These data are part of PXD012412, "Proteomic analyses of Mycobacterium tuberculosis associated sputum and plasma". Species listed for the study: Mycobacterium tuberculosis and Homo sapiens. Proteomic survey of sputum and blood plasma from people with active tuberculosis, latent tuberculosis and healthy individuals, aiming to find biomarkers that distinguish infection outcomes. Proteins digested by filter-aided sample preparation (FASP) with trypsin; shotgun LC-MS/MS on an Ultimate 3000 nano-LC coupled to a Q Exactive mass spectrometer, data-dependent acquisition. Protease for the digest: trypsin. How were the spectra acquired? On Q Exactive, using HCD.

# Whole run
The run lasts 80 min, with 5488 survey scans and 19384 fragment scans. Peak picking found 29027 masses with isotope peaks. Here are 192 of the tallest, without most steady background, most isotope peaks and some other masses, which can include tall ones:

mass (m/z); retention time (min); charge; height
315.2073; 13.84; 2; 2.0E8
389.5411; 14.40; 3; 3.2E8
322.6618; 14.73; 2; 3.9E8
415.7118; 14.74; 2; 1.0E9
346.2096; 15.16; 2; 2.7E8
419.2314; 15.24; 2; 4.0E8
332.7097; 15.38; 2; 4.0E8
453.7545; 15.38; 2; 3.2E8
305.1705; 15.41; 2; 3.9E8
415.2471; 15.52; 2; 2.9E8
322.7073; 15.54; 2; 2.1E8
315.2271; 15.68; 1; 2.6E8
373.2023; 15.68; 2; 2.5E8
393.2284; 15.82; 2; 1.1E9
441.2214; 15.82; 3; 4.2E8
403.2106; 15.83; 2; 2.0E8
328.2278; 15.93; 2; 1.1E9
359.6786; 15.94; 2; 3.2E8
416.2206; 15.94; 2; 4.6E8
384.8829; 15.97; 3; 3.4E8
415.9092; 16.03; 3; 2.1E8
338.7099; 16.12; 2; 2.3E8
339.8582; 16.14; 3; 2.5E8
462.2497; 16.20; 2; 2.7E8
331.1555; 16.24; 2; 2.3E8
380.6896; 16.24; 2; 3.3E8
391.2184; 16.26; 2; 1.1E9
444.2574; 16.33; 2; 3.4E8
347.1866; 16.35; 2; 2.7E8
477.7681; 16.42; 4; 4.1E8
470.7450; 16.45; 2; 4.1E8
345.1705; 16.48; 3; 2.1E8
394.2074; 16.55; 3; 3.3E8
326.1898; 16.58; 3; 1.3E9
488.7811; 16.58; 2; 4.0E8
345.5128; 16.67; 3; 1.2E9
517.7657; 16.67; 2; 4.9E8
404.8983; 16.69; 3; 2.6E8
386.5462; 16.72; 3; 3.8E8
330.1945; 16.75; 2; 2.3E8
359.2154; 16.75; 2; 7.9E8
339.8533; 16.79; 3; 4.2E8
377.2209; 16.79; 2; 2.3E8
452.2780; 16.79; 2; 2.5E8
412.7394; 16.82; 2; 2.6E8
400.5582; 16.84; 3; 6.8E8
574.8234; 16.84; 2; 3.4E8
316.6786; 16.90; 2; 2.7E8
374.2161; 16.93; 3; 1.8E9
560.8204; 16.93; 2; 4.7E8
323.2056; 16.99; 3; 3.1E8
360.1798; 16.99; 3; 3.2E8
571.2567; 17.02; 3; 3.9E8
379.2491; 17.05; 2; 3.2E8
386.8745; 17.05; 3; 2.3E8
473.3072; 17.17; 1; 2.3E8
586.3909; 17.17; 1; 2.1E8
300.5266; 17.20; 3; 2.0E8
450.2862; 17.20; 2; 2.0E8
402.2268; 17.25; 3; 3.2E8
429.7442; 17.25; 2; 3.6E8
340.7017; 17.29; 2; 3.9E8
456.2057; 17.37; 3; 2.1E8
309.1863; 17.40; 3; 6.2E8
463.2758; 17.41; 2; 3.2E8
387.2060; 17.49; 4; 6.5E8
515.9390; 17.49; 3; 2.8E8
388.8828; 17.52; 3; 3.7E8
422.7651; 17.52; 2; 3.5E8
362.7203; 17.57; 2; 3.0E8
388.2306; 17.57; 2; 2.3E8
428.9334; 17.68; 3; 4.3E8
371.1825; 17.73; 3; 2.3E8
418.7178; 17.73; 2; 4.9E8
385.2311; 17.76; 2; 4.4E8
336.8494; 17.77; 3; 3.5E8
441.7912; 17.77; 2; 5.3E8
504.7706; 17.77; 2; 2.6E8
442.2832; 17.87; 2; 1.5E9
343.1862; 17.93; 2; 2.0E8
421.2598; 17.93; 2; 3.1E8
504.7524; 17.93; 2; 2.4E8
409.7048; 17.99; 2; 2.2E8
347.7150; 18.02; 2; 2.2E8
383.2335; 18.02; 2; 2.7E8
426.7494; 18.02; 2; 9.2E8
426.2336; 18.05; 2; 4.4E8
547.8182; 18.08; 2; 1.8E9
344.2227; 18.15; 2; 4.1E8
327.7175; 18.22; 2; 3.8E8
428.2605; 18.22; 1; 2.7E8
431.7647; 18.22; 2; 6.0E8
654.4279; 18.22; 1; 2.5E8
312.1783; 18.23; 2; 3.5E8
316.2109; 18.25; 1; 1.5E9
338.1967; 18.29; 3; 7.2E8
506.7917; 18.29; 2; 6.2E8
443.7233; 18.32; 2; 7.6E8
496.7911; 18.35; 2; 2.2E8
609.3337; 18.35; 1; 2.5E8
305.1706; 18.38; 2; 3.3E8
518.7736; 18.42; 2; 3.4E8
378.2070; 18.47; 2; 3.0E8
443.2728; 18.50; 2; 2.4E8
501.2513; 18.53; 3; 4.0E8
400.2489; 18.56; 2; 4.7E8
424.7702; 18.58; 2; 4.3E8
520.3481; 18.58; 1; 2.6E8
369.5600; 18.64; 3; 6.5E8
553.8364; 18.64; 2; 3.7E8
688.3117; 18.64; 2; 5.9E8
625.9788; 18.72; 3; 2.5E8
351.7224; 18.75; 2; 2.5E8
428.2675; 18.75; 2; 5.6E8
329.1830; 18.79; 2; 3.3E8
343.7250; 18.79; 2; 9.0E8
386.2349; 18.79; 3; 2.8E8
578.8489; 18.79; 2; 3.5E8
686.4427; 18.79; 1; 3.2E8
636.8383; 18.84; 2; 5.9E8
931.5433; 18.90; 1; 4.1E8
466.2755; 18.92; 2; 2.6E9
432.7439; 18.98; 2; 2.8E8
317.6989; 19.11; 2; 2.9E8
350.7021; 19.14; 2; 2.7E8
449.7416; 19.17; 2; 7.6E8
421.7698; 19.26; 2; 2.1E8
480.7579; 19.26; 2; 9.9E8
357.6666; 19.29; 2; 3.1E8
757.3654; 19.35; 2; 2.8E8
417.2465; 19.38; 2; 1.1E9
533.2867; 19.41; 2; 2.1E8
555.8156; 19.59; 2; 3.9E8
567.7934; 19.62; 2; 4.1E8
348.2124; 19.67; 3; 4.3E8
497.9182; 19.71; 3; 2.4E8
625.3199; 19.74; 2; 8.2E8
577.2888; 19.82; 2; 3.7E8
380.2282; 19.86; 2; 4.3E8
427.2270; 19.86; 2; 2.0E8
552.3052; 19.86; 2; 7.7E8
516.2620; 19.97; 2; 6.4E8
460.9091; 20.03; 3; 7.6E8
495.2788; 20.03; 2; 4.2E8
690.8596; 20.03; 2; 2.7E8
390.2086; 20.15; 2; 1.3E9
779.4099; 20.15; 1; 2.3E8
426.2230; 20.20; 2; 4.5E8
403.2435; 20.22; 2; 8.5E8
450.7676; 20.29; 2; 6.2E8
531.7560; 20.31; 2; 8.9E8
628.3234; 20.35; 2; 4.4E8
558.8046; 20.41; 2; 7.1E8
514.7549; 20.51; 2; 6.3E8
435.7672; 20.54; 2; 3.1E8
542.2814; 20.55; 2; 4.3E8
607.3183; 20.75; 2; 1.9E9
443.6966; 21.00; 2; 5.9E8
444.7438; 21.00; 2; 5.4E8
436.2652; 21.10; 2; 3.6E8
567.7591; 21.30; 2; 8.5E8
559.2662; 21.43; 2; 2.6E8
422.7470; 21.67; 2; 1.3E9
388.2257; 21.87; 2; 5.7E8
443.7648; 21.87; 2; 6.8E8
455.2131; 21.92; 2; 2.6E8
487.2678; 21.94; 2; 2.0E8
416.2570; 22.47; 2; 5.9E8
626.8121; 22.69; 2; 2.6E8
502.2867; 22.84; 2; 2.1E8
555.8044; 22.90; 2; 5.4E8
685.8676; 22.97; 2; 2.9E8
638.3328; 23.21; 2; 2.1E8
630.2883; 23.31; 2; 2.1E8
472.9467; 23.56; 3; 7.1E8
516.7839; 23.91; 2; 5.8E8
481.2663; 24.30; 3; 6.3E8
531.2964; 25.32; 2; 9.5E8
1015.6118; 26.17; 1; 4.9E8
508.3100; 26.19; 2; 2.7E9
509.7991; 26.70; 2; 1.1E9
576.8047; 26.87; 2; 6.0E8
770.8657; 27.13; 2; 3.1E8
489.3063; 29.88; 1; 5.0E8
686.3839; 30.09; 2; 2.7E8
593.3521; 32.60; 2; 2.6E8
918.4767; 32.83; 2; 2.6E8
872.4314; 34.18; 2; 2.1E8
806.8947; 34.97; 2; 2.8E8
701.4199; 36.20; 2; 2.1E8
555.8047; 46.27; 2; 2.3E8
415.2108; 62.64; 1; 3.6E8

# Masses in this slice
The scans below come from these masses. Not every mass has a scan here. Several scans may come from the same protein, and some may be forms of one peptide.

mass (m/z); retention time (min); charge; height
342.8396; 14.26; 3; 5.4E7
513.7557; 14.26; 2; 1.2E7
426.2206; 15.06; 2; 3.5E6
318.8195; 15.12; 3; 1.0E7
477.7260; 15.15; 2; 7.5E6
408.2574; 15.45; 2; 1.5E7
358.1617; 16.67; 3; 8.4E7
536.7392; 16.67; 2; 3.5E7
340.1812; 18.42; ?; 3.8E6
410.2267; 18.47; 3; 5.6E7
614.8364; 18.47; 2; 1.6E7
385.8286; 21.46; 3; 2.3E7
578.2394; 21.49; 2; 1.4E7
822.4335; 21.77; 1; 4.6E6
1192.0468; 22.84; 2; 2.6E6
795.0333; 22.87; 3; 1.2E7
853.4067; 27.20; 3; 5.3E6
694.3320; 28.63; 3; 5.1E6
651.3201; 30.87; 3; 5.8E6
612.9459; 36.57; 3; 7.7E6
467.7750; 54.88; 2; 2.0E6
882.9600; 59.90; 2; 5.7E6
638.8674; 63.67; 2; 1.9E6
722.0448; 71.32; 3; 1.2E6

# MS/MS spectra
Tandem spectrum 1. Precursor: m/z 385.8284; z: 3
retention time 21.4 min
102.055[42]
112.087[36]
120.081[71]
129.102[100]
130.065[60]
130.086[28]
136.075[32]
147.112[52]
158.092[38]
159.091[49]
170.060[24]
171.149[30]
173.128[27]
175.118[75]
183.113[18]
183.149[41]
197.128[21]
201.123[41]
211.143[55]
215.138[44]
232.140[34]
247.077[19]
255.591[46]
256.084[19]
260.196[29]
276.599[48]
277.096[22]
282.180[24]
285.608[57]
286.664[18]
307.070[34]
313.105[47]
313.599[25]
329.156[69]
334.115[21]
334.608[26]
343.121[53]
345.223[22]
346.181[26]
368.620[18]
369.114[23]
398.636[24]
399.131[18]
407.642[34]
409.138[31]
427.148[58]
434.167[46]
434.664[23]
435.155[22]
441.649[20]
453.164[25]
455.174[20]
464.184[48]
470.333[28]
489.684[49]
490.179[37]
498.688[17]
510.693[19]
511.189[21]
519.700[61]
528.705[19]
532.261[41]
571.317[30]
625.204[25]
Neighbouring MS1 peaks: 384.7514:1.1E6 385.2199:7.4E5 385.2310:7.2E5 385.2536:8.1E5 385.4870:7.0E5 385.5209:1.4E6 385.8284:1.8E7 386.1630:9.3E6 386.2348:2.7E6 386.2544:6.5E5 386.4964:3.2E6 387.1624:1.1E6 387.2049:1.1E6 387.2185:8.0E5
Possible identities:
1) VELEDWNGR with a calcium ion in place of two protons (+37.947 Da) (unlocalised) (90%)
From: Fibrinogen gamma chain (FGG, P02679)
Annotation: [(102.06, "imm(E)"), (112.09, "imm(R-17)"), (158.09, "y1-17"), (159.09, "imm(W)"), (175.12, "y1"), (201.12, "a2"), (232.14, "y2"), (329.16, "y3-17"), (334.12, "y5-18^2"), (334.61, "y5-17^2"), (343.12, "y5^2"), (346.18, "y3"), (398.64, "y6-18^2"), (399.13, "y6-17^2"), (407.64, "y6^2"), (455.17, "y7-18^2"), (464.18, "y7^2"), (519.70, "y8-18^2"), (528.71, "y8^2"), (532.26, "y4")]

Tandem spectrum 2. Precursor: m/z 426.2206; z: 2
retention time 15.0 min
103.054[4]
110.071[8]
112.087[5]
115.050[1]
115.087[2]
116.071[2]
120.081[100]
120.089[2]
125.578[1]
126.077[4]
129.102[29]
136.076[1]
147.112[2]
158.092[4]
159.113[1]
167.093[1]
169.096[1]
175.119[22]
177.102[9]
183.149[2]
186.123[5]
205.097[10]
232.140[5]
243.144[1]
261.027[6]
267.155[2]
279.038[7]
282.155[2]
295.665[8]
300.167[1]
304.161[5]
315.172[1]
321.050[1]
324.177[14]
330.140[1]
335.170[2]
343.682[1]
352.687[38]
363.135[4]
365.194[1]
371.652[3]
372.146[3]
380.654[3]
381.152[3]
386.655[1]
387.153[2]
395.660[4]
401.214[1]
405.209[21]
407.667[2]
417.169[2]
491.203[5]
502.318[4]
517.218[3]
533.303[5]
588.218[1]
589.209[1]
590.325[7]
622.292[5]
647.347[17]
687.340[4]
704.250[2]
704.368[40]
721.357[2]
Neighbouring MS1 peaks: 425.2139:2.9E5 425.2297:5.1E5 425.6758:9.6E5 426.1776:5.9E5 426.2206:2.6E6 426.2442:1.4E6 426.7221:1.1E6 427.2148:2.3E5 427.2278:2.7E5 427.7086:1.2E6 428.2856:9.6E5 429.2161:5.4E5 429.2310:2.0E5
Possible identities:
1) FGGGKTER (99%)
From: Complement component C8 alpha chain (C8A, P07357)
Annotation: [(112.09, "imm(R-17)"), (115.05, "internal GG"), (120.08, "imm(F)"), (158.09, "y1-17"), (175.12, "y1"), (177.10, "a2"), (186.12, "internal GK"), (205.10, "b2"), (243.14, "internal GGK"), (267.16, "y4^2"), (295.67, "y5^2"), (300.17, "internal GGGK"), (304.16, "y2"), (315.17, "y6-18^2"), (324.18, "y6^2"), (343.68, "y7-18^2"), (352.69, "y7^2"), (405.21, "y3"), (533.30, "y4"), (590.33, "y5"), (647.35, "y6"), (687.34, "y7-17"), (704.37, "y7")]

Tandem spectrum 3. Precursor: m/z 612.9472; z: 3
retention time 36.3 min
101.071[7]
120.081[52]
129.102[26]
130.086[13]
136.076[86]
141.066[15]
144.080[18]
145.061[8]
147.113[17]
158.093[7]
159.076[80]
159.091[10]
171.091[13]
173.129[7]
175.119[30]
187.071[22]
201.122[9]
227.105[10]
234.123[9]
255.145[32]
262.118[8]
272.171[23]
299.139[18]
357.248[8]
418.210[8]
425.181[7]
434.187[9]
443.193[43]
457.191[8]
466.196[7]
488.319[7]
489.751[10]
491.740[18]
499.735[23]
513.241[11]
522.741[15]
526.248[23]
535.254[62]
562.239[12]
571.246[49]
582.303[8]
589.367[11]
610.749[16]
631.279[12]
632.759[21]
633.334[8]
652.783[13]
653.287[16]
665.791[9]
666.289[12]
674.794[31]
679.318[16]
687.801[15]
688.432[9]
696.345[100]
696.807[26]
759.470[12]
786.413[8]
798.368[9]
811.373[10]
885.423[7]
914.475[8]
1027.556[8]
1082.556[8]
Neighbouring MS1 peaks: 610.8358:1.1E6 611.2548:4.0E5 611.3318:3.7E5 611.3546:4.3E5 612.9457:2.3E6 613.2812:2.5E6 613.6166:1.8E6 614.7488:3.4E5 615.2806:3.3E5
Possible identities: unknown

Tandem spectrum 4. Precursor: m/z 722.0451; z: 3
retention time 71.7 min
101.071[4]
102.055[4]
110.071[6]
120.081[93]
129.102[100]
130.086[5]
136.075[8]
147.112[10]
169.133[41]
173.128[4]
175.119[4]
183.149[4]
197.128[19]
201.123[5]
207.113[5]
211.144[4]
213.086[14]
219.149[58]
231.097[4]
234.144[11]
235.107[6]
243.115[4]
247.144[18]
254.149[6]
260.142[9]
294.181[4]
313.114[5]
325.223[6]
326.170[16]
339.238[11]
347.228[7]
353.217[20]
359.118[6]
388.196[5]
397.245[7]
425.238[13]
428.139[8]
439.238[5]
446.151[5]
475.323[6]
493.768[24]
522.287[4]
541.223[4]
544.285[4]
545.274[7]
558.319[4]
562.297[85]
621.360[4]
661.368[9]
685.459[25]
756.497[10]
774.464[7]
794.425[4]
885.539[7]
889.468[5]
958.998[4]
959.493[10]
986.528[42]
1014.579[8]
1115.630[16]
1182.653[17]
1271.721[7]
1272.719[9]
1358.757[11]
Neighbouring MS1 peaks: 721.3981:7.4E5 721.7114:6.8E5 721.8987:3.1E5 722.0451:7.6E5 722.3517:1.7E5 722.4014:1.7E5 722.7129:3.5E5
Possible identities: unassigned

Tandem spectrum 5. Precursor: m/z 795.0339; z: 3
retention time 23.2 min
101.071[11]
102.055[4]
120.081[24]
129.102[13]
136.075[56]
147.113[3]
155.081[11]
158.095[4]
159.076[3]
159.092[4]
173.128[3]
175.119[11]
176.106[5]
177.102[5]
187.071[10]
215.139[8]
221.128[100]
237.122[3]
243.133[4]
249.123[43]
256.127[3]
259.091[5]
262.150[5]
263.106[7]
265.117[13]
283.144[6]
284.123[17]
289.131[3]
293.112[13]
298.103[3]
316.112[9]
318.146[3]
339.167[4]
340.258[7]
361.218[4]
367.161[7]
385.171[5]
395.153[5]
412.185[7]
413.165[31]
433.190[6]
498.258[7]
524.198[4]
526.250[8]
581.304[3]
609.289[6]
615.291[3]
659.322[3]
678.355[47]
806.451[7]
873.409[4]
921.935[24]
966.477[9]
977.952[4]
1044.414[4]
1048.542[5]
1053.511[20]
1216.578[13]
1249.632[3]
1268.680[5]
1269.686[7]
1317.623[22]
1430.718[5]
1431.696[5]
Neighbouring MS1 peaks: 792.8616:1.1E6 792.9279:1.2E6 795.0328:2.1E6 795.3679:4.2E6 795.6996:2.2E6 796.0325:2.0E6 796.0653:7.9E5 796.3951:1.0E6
Possible identities:
1) TFYEPGEEITYSC[Carbamidomethyl]KPGYVSR (99%)
From: Beta-2-glycoprotein 1 (APOH, P02749)
Annotation: [(102.06, "imm(E)"), (120.08, "imm(F)"), (136.08, "imm(Y)"), (155.08, "internal PG"), (159.08, "internal GE-28"), (175.12, "y1"), (187.07, "internal GE"), (215.14, "internal IT"), (221.13, "a2"), (237.12, "internal TY-28"), (243.13, "internal EI"), (249.12, "b2"), (259.09, "internal EE"), (262.15, "y2"), (265.12, "internal TY"), (284.12, "internal EPG"), (289.13, "internal C[Carbamidomethyl]K"), (293.11, "internal YE"), (298.10, "internal GEE-18"), (316.11, "internal GEE"), (318.15, "internal PGY"), (361.22, "y3"), (412.19, "b3"), (413.17, "internal EPGE"), (526.25, "internal PGEEI"), (581.30, "y5"), (678.36, "y6"), (806.45, "y7"), (873.41, "y15^2"), (921.94, "y16^2"), (966.48, "y8"), (977.95, "y17-17^2"), (1053.51, "y9"), (1216.58, "y10"), (1317.62, "y11"), (1430.72, "y12")]

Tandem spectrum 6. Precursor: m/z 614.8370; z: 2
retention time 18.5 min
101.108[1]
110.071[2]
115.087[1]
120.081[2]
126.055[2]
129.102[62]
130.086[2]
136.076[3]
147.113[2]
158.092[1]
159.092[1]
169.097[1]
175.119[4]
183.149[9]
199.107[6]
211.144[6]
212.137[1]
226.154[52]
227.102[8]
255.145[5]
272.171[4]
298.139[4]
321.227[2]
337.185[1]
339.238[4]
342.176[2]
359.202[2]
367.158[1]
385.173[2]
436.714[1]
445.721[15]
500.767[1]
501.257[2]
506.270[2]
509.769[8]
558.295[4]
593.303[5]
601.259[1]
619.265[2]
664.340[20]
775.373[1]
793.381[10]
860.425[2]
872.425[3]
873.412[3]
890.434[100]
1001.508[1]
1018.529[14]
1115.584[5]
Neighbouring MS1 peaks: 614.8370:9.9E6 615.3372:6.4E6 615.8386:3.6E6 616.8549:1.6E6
Possible identities:
1) IPKPEASFSPR (99%)
From: Inter-alpha-trypsin inhibitor heavy chain H4 (ITIH4, Q14624)
Annotation: [(101.11, "imm(K)"), (120.08, "imm(F)"), (158.09, "y1-17"), (175.12, "y1"), (183.15, "a2"), (199.11, "internal PE-28"), (211.14, "b2"), (226.15, "internal PK"), (227.10, "internal PE"), (255.15, "y2-17"), (272.17, "y2"), (298.14, "internal PEA"), (321.23, "b3-18"), (339.24, "b3"), (342.18, "y3-17"), (359.20, "y3"), (385.17, "internal PEAS"), (436.71, "y8-18^2"), (445.72, "y8^2"), (500.77, "y9-18^2"), (501.26, "y9-17^2"), (506.27, "y4"), (509.77, "y9^2"), (558.30, "y10^2"), (593.30, "y5"), (664.34, "y6"), (775.37, "y7-18"), (793.38, "y7"), (872.43, "y8-18"), (873.41, "y8-17"), (890.43, "y8"), (1001.51, "y9-17"), (1018.53, "y9"), (1115.58, "y10")]

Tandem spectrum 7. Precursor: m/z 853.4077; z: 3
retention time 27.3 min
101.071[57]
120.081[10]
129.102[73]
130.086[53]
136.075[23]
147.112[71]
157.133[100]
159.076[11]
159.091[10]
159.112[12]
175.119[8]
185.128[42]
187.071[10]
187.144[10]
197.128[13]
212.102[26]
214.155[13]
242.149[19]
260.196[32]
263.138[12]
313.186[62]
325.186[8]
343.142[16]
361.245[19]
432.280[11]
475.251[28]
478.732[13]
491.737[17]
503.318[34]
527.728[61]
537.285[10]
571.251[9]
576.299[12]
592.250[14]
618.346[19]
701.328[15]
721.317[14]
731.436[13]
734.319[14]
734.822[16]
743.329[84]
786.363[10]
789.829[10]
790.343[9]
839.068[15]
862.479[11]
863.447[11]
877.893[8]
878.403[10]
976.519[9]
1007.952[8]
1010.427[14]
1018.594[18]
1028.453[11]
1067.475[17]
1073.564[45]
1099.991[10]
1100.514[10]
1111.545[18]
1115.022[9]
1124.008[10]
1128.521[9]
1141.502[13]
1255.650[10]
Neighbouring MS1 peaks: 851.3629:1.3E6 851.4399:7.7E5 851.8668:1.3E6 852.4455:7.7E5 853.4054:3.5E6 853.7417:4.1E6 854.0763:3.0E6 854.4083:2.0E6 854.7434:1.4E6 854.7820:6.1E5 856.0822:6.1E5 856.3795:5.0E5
Possible identities:
1) AIQLTYNPDESSKPNMIDAATLK, carrying a calcium ion in place of two protons (+37.947 Da) at an undetermined site (90%)
From: Fibrinogen gamma chain (FGG, P02679)
Annotation: [(101.07, "imm(Q)"), (129.10, "y1-18"), (130.09, "y1-17"), (136.08, "imm(Y)"), (147.11, "y1"), (157.13, "a2"), (159.08, "internal DA-28"), (185.13, "b2"), (187.07, "internal DA"), (212.10, "internal NP"), (214.16, "internal IQ-28"), (242.15, "internal IQ"), (260.20, "y2"), (313.19, "b3"), (343.14, "internal PNM"), (361.25, "y3"), (432.28, "y4"), (503.32, "y5"), (537.29, "y10^2"), (571.25, "internal PNMID"), (618.35, "y6"), (731.44, "y7"), (734.32, "b13-18^2"), (734.82, "b13-17^2"), (743.33, "b13^2"), (877.89, "y16^2"), (976.52, "y9"), (1028.45, "b18^2"), (1073.56, "y10"), (1141.50, "b21-17^2")]

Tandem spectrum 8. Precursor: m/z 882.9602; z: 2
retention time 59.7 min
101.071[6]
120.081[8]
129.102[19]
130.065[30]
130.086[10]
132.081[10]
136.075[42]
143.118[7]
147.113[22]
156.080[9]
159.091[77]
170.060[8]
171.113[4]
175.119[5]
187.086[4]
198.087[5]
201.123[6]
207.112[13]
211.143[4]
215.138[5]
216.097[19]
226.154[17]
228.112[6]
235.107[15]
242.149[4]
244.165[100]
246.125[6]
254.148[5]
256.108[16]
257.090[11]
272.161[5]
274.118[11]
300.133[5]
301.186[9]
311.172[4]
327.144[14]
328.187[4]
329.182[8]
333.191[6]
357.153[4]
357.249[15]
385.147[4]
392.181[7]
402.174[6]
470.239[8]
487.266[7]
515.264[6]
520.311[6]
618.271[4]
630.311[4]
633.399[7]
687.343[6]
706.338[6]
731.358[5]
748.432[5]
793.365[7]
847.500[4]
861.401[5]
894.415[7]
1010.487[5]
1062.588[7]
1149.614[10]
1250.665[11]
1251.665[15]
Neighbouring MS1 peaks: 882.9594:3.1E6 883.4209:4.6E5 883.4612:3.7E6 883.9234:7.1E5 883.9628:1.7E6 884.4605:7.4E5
Possible identities:
1) WSAGLTSSQVDLYIPK (99%)
From: Corticosteroid-binding globulin (SERPINA6, P08185)
Annotation: [(101.07, "imm(Q)"), (129.10, "y1-18"), (130.09, "y1-17"), (136.08, "imm(Y)"), (143.12, "internal GL-28"), (147.11, "y1"), (159.09, "imm(W)"), (171.11, "internal GL"), (198.09, "internal SQ-18"), (211.14, "internal IP"), (215.14, "internal LT"), (216.10, "internal SQ"), (226.15, "y2-18"), (242.15, "internal AGL"), (244.17, "y2"), (246.13, "a2"), (254.15, "internal GLT-18"), (256.11, "b2-18"), (272.16, "internal GLT"), (274.12, "b2"), (327.14, "b3-18"), (328.19, "internal VDL"), (329.18, "internal SAGL"), (357.25, "y3"), (392.18, "internal DLY"), (402.17, "b4"), (487.27, "a5"), (515.26, "b5"), (520.31, "y4"), (633.40, "y5"), (748.43, "y6"), (847.50, "y7"), (1062.59, "y9"), (1149.61, "y10"), (1250.67, "y11"), (1251.67, "y11 iso1")]

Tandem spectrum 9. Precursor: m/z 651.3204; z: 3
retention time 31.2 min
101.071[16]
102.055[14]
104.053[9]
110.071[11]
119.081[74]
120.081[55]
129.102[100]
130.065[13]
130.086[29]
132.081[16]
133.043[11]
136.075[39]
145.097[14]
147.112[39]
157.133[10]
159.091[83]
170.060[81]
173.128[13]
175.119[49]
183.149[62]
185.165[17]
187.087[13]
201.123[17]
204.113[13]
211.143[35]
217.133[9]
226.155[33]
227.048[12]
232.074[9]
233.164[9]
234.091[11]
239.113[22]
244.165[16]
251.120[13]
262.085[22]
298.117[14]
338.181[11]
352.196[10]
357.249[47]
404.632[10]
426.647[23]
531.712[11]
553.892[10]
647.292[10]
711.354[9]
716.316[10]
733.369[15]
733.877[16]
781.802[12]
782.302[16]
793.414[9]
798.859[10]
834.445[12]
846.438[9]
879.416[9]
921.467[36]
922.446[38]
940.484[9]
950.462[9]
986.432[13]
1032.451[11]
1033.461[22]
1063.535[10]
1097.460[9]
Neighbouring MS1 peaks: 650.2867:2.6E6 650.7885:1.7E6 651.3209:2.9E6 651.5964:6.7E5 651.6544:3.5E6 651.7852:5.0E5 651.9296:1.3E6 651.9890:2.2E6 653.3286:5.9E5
Possible identities:
1) TC[Carbamidomethyl]PKPDDLPFSTVVPLK with a calcium ion in place of two protons (+37.947 Da) (unlocalised) (40%)
From: Beta-2-glycoprotein 1 (APOH, P02749), if the peptide is right
Annotation: [(120.08, "imm(F)"), (129.10, "y1-18"), (130.09, "y1-17"), (133.04, "imm(C(cam))"), (147.11, "y1"), (234.09, "a2"), (262.09, "b2"), (357.25, "y3"), (426.65, "b7^2"), (531.71, "b9^2"), (733.37, "y13^2"), (733.88, "y13^2 iso1")]

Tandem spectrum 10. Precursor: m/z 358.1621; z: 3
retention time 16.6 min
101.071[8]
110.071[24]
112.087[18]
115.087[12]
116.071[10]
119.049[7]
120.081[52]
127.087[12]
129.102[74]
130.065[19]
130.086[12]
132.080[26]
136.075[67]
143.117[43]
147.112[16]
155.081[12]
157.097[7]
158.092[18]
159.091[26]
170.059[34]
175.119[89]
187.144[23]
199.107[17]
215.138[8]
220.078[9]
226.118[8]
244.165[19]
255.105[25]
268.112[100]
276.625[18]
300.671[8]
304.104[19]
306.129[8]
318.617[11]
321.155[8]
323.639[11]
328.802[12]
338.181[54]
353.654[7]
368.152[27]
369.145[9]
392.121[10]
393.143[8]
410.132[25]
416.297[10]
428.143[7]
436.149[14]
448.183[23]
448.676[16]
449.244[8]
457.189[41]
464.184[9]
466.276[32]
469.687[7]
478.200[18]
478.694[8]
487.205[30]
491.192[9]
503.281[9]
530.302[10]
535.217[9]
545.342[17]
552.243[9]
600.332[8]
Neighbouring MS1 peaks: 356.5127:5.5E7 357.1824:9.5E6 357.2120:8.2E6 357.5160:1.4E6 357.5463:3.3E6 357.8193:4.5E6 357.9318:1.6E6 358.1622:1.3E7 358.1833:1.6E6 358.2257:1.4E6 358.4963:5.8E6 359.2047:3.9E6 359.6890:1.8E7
Possible identities:
1) VGPEADKYR plus a calcium ion in place of two protons (+37.947 Da), site not determined (90%)
From: Fibrinogen gamma chain (FGG, P02679)
Annotation: [(112.09, "imm(R-17)"), (129.10, "a2"), (136.08, "imm(Y)"), (157.10, "b2"), (158.09, "y1-17"), (175.12, "y1"), (306.13, "y7^3"), (321.16, "y2-17"), (338.18, "y2"), (368.15, "b7^2"), (466.28, "y3"), (478.20, "y8-18^2"), (478.69, "y8-17^2"), (487.21, "y8^2")]

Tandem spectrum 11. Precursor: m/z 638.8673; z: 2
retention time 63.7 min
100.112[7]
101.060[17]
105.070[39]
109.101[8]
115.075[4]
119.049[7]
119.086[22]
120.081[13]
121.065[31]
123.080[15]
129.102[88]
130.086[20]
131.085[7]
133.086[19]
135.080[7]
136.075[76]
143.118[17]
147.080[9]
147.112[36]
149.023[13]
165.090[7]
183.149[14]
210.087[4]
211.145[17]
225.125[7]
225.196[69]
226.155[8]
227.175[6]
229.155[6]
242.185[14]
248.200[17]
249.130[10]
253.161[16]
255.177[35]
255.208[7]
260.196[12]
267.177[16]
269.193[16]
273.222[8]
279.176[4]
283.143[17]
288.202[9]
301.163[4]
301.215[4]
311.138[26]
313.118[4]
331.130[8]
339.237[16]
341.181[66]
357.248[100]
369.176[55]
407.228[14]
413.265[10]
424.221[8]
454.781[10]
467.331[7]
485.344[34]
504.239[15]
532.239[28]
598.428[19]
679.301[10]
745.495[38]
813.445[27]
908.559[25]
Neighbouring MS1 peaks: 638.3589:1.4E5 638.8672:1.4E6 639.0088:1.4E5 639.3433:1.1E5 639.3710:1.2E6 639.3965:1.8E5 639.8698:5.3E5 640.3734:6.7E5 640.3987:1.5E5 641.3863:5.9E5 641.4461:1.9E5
Possible identities:
1) [Gln->pyro-Glu]-QSGLYFIKPLK (99%)
From: Fibrinogen gamma chain (FGG, P02679)
Annotation: [(120.08, "imm(F)"), (129.10, "y1-18"), (130.09, "y1-17"), (136.08, "imm(Y)"), (147.11, "y1"), (242.19, "y2-18"), (260.20, "y2"), (339.24, "y3-18"), (341.18, "a4"), (357.25, "y3"), (369.18, "b4"), (424.22, "internal LYF"), (454.78, "y7^2"), (467.33, "y4-18"), (485.34, "y4"), (532.24, "b5"), (598.43, "y5"), (679.30, "b6"), (745.50, "y6"), (908.56, "y7")]

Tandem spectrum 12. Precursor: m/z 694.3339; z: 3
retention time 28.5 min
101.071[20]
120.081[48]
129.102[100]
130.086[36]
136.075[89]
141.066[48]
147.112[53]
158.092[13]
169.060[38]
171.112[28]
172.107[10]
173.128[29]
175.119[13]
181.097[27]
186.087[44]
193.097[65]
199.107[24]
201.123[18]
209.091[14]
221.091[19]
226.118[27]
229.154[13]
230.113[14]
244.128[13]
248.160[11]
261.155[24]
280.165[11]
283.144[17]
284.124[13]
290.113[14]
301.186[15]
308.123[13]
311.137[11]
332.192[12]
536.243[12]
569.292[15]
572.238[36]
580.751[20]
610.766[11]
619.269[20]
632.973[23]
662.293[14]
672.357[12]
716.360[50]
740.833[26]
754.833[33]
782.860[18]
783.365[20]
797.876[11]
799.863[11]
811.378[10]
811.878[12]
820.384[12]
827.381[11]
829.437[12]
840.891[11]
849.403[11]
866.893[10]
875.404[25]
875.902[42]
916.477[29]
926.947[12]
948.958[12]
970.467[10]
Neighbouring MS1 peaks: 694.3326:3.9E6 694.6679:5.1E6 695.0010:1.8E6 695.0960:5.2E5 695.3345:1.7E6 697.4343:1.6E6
Possible identities:
1) ANPTVTLFPPSSEELQANK + a potassium ion in place of a proton (+37.956 Da) (site open) (40%)
From: Immunoglobulin lambda-1 light chain (P0DOX8) (or a close relative), if the peptide is right
Annotation: [(101.07, "imm(Q)"), (120.08, "imm(F)"), (129.10, "y1-18"), (130.09, "y1-17"), (147.11, "y1"), (158.09, "a2"), (169.06, "b2-17"), (186.09, "b2"), (244.13, "y2-17"), (261.16, "y2"), (283.14, "b3"), (332.19, "y3"), (610.77, "y11-17^2"), (619.27, "y11^2"), (740.83, "y13-17^2"), (799.86, "y14^2"), (840.89, "y15-17^2"), (849.40, "y15^2")]

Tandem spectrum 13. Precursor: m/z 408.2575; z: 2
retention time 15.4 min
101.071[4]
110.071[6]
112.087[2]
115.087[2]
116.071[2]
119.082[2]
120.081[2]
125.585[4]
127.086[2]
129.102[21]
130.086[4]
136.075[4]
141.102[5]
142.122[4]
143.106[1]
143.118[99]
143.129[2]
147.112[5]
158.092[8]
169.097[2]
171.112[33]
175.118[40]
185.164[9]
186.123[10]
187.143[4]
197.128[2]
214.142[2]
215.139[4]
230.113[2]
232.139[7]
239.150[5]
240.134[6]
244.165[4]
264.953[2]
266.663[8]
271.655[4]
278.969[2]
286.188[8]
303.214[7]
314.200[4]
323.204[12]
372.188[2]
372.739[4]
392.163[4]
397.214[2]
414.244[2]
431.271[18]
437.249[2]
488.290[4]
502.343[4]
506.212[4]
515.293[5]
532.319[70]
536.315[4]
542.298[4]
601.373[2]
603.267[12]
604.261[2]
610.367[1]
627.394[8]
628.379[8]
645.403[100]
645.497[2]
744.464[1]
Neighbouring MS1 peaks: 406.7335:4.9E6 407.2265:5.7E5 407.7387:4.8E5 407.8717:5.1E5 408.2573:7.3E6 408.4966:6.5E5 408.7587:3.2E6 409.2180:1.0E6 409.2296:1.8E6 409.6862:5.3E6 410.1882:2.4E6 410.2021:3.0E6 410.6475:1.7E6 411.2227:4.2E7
Possible identities:
1) AVLTQKR (99%)
From: CD5 antigen-like (CD5L, O43866)
Annotation: [(101.07, "imm(Q)"), (112.09, "imm(R-17)"), (143.12, "a2"), (158.09, "y1-17"), (171.11, "b2"), (175.12, "y1"), (187.14, "internal LT-28"), (197.13, "internal LT-18"), (215.14, "internal LT"), (230.11, "internal TQ"), (266.66, "y4^2"), (286.19, "y2-17"), (303.21, "y2"), (314.20, "y5-18^2"), (323.20, "y5^2"), (372.74, "y6^2"), (414.24, "y3-17"), (431.27, "y3"), (515.29, "y4-17"), (532.32, "y4"), (627.39, "y5-18"), (628.38, "y5-17"), (645.40, "y5"), (744.46, "y6")]

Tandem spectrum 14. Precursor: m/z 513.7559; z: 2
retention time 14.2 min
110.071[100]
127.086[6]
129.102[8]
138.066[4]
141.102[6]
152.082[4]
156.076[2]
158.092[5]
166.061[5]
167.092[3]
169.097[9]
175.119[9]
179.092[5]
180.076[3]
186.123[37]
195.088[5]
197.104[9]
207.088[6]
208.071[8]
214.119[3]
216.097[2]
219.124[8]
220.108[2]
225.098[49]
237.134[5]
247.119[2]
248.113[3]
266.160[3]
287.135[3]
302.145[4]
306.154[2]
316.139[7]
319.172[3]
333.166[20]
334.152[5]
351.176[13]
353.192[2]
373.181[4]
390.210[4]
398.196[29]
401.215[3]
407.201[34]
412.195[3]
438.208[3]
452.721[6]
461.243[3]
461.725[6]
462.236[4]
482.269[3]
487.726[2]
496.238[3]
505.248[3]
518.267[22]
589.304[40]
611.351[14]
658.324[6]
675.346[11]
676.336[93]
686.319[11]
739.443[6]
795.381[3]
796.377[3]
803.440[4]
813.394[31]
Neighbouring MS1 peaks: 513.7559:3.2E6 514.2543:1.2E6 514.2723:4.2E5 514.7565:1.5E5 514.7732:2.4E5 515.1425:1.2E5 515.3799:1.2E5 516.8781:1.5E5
Possible identities:
1) NVHSAGAAGSR (99%)
From: a variant or close relative of Inter-alpha-trypsin inhibitor heavy chain H4 (ITIH4, Q14624)
Annotation: [(110.07, "imm(H)"), (158.09, "y1-17"), (175.12, "y1"), (186.12, "a2"), (197.10, "internal HS-28"), (207.09, "internal HS-18"), (214.12, "b2"), (216.10, "internal SAG"), (225.10, "internal HS"), (237.13, "internal VH"), (287.14, "internal SAGA"), (302.15, "y3-17"), (319.17, "y3"), (333.17, "b3-18"), (334.15, "b3-17"), (351.18, "b3"), (373.18, "y4-17"), (390.21, "y4"), (398.20, "y9-18^2"), (407.20, "y9^2"), (438.21, "b4"), (461.24, "y5"), (505.25, "precursor-17^2"), (518.27, "y6"), (589.30, "y7"), (658.32, "y8-18"), (676.34, "y8"), (795.38, "y9-18"), (813.39, "y9")]

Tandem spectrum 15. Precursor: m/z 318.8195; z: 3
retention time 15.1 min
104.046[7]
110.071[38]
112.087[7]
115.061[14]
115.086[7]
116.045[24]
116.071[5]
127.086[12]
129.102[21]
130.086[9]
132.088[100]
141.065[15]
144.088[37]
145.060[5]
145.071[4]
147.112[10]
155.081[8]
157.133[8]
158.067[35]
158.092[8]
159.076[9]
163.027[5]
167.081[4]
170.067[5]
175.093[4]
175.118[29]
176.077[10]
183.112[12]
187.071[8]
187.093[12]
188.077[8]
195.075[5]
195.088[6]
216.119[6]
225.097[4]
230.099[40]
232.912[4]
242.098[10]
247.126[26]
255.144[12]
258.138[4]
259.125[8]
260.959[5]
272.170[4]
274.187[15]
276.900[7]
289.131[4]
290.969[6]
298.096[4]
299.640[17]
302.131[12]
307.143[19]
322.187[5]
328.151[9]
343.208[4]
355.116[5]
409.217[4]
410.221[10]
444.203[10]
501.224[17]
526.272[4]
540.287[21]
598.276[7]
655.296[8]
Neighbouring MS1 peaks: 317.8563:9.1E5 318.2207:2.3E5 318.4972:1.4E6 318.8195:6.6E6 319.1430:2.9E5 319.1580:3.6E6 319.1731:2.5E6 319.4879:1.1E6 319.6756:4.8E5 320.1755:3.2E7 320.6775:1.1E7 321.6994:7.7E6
Possible identities:
1) LADGPGHC[Carbamidomethyl]K (99%)
From: CD5 antigen-like (CD5L, O43866)
Annotation: [(110.07, "imm(H)"), (129.10, "y1-18"), (130.09, "y1-17"), (147.11, "y1"), (157.13, "a2"), (289.13, "y2-18"), (299.64, "y5^2"), (307.14, "y2"), (328.15, "y6^2"), (444.20, "y3"), (501.22, "y4"), (598.28, "y5"), (655.30, "y6")]

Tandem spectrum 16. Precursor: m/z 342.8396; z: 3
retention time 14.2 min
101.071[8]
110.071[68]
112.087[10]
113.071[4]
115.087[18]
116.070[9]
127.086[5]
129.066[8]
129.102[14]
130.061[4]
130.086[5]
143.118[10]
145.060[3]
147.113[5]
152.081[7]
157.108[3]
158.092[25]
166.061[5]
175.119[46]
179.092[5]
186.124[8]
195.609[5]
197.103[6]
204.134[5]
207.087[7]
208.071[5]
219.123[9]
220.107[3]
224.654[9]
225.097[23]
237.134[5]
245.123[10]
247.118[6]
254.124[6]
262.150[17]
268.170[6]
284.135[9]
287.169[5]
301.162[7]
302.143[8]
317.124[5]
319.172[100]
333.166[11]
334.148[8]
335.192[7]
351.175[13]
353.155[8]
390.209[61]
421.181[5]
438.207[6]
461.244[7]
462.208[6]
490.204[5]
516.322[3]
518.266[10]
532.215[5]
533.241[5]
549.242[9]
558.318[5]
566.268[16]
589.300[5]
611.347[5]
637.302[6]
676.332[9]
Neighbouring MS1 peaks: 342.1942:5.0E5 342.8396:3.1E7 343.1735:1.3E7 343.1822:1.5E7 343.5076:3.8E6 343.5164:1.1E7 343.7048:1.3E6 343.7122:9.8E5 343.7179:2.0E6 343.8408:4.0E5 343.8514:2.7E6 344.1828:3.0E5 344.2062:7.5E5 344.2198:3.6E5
Same neutral mass as scan 14, in a different charge state and at about the same time. Shared peaks include scan 14's b4, y1, y3, y4, y5, y6, y7 and y8.
Possible identities:
1) NVHSAGAAGSR (99%)
From: a variant or close relative of Inter-alpha-trypsin inhibitor heavy chain H4 (ITIH4, Q14624)
Annotation: [(101.07, "internal AG-28"), (110.07, "imm(H)"), (112.09, "imm(R-17)"), (129.07, "internal AG"), (145.06, "internal GS"), (157.11, "y1-18"), (158.09, "y1-17"), (175.12, "y1"), (186.12, "a2"), (195.61, "y4^2"), (197.10, "internal HS-28"), (207.09, "internal HS-18"), (225.10, "internal HS"), (237.13, "internal VH"), (245.12, "y2-17"), (262.15, "y2"), (301.16, "y3-18"), (302.14, "y3-17"), (319.17, "y3"), (333.17, "b3-18"), (334.15, "b3-17"), (351.18, "b3"), (353.16, "internal HSAG"), (390.21, "y4"), (421.18, "b4-17"), (438.21, "b4"), (461.24, "y5"), (518.27, "y6"), (549.24, "b6-17"), (566.27, "b6"), (589.30, "y7"), (637.30, "b7"), (676.33, "y8")]

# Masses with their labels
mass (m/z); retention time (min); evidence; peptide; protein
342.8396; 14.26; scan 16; NVHSAGAAGSR; a variant or close relative of ITIH4
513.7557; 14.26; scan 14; NVHSAGAAGSR; a variant or close relative of ITIH4
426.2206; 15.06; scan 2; FGGGKTER; C8A
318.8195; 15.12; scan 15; LADGPGHC[Carbamidomethyl]K; CD5L
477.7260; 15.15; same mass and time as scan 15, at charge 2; LADGPGHC[Carbamidomethyl]K; CD5L
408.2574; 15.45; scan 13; AVLTQKR; CD5L
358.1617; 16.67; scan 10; VGPEADKYR and a calcium ion in place of two protons (+37.947 Da), position not fixed by the fragments; FGG
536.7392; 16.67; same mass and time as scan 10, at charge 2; VGPEADKYR, carrying a calcium ion in place of two protons (+37.947 Da) at an undetermined site; FGG
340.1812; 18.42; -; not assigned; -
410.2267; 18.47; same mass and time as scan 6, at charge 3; IPKPEASFSPR; ITIH4
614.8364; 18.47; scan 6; IPKPEASFSPR; ITIH4
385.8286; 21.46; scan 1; VELEDWNGR, carrying a calcium ion in place of two protons (+37.947 Da) at an undetermined site; FGG
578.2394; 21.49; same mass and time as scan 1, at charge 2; VELEDWNGR + a calcium ion in place of two protons (+37.947 Da) (site open); FGG
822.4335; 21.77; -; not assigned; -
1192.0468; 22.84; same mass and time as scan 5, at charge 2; TFYEPGEEITYSC[Carbamidomethyl]KPGYVSR; APOH
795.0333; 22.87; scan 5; TFYEPGEEITYSC[Carbamidomethyl]KPGYVSR; APOH
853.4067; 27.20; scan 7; AIQLTYNPDESSKPNMIDAATLK and a calcium ion in place of two protons (+37.947 Da), position not fixed by the fragments; FGG
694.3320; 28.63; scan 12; ANPTVTLFPPSSEELQANK with a potassium ion in place of a proton (+37.956 Da); the site is not settled (only a guess); Immunoglobulin lambda-1 light chain (P0DOX8) (or a close relative), if the peptide is right
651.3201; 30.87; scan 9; TC[Carbamidomethyl]PKPDDLPFSTVVPLK, carrying a calcium ion in place of two protons (+37.947 Da) at an undetermined site (only a guess); APOH, if the peptide is right
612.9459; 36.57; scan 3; not assigned; -
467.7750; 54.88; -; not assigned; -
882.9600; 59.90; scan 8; WSAGLTSSQVDLYIPK; SERPINA6
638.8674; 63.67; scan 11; [Gln->pyro-Glu]-QSGLYFIKPLK; FGG
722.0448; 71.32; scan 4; not assigned; -

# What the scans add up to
- Scans 1, 7, 10 and 11: 4 peptides of Fibrinogen gamma chain (FGG, P02679). These scans cover residues 89-111, 189-199, 274-282 and 293-301 of its 453 residues.
- Scans 6, 14 and 16: 2 peptides of Inter-alpha-trypsin inhibitor heavy chain H4 (ITIH4, Q14624) or of its close relatives.
- Scans 13 and 15: 2 peptides of CD5 antigen-like (CD5L, O43866). These scans cover residues 140-148 and 184-190 of its 347 residues.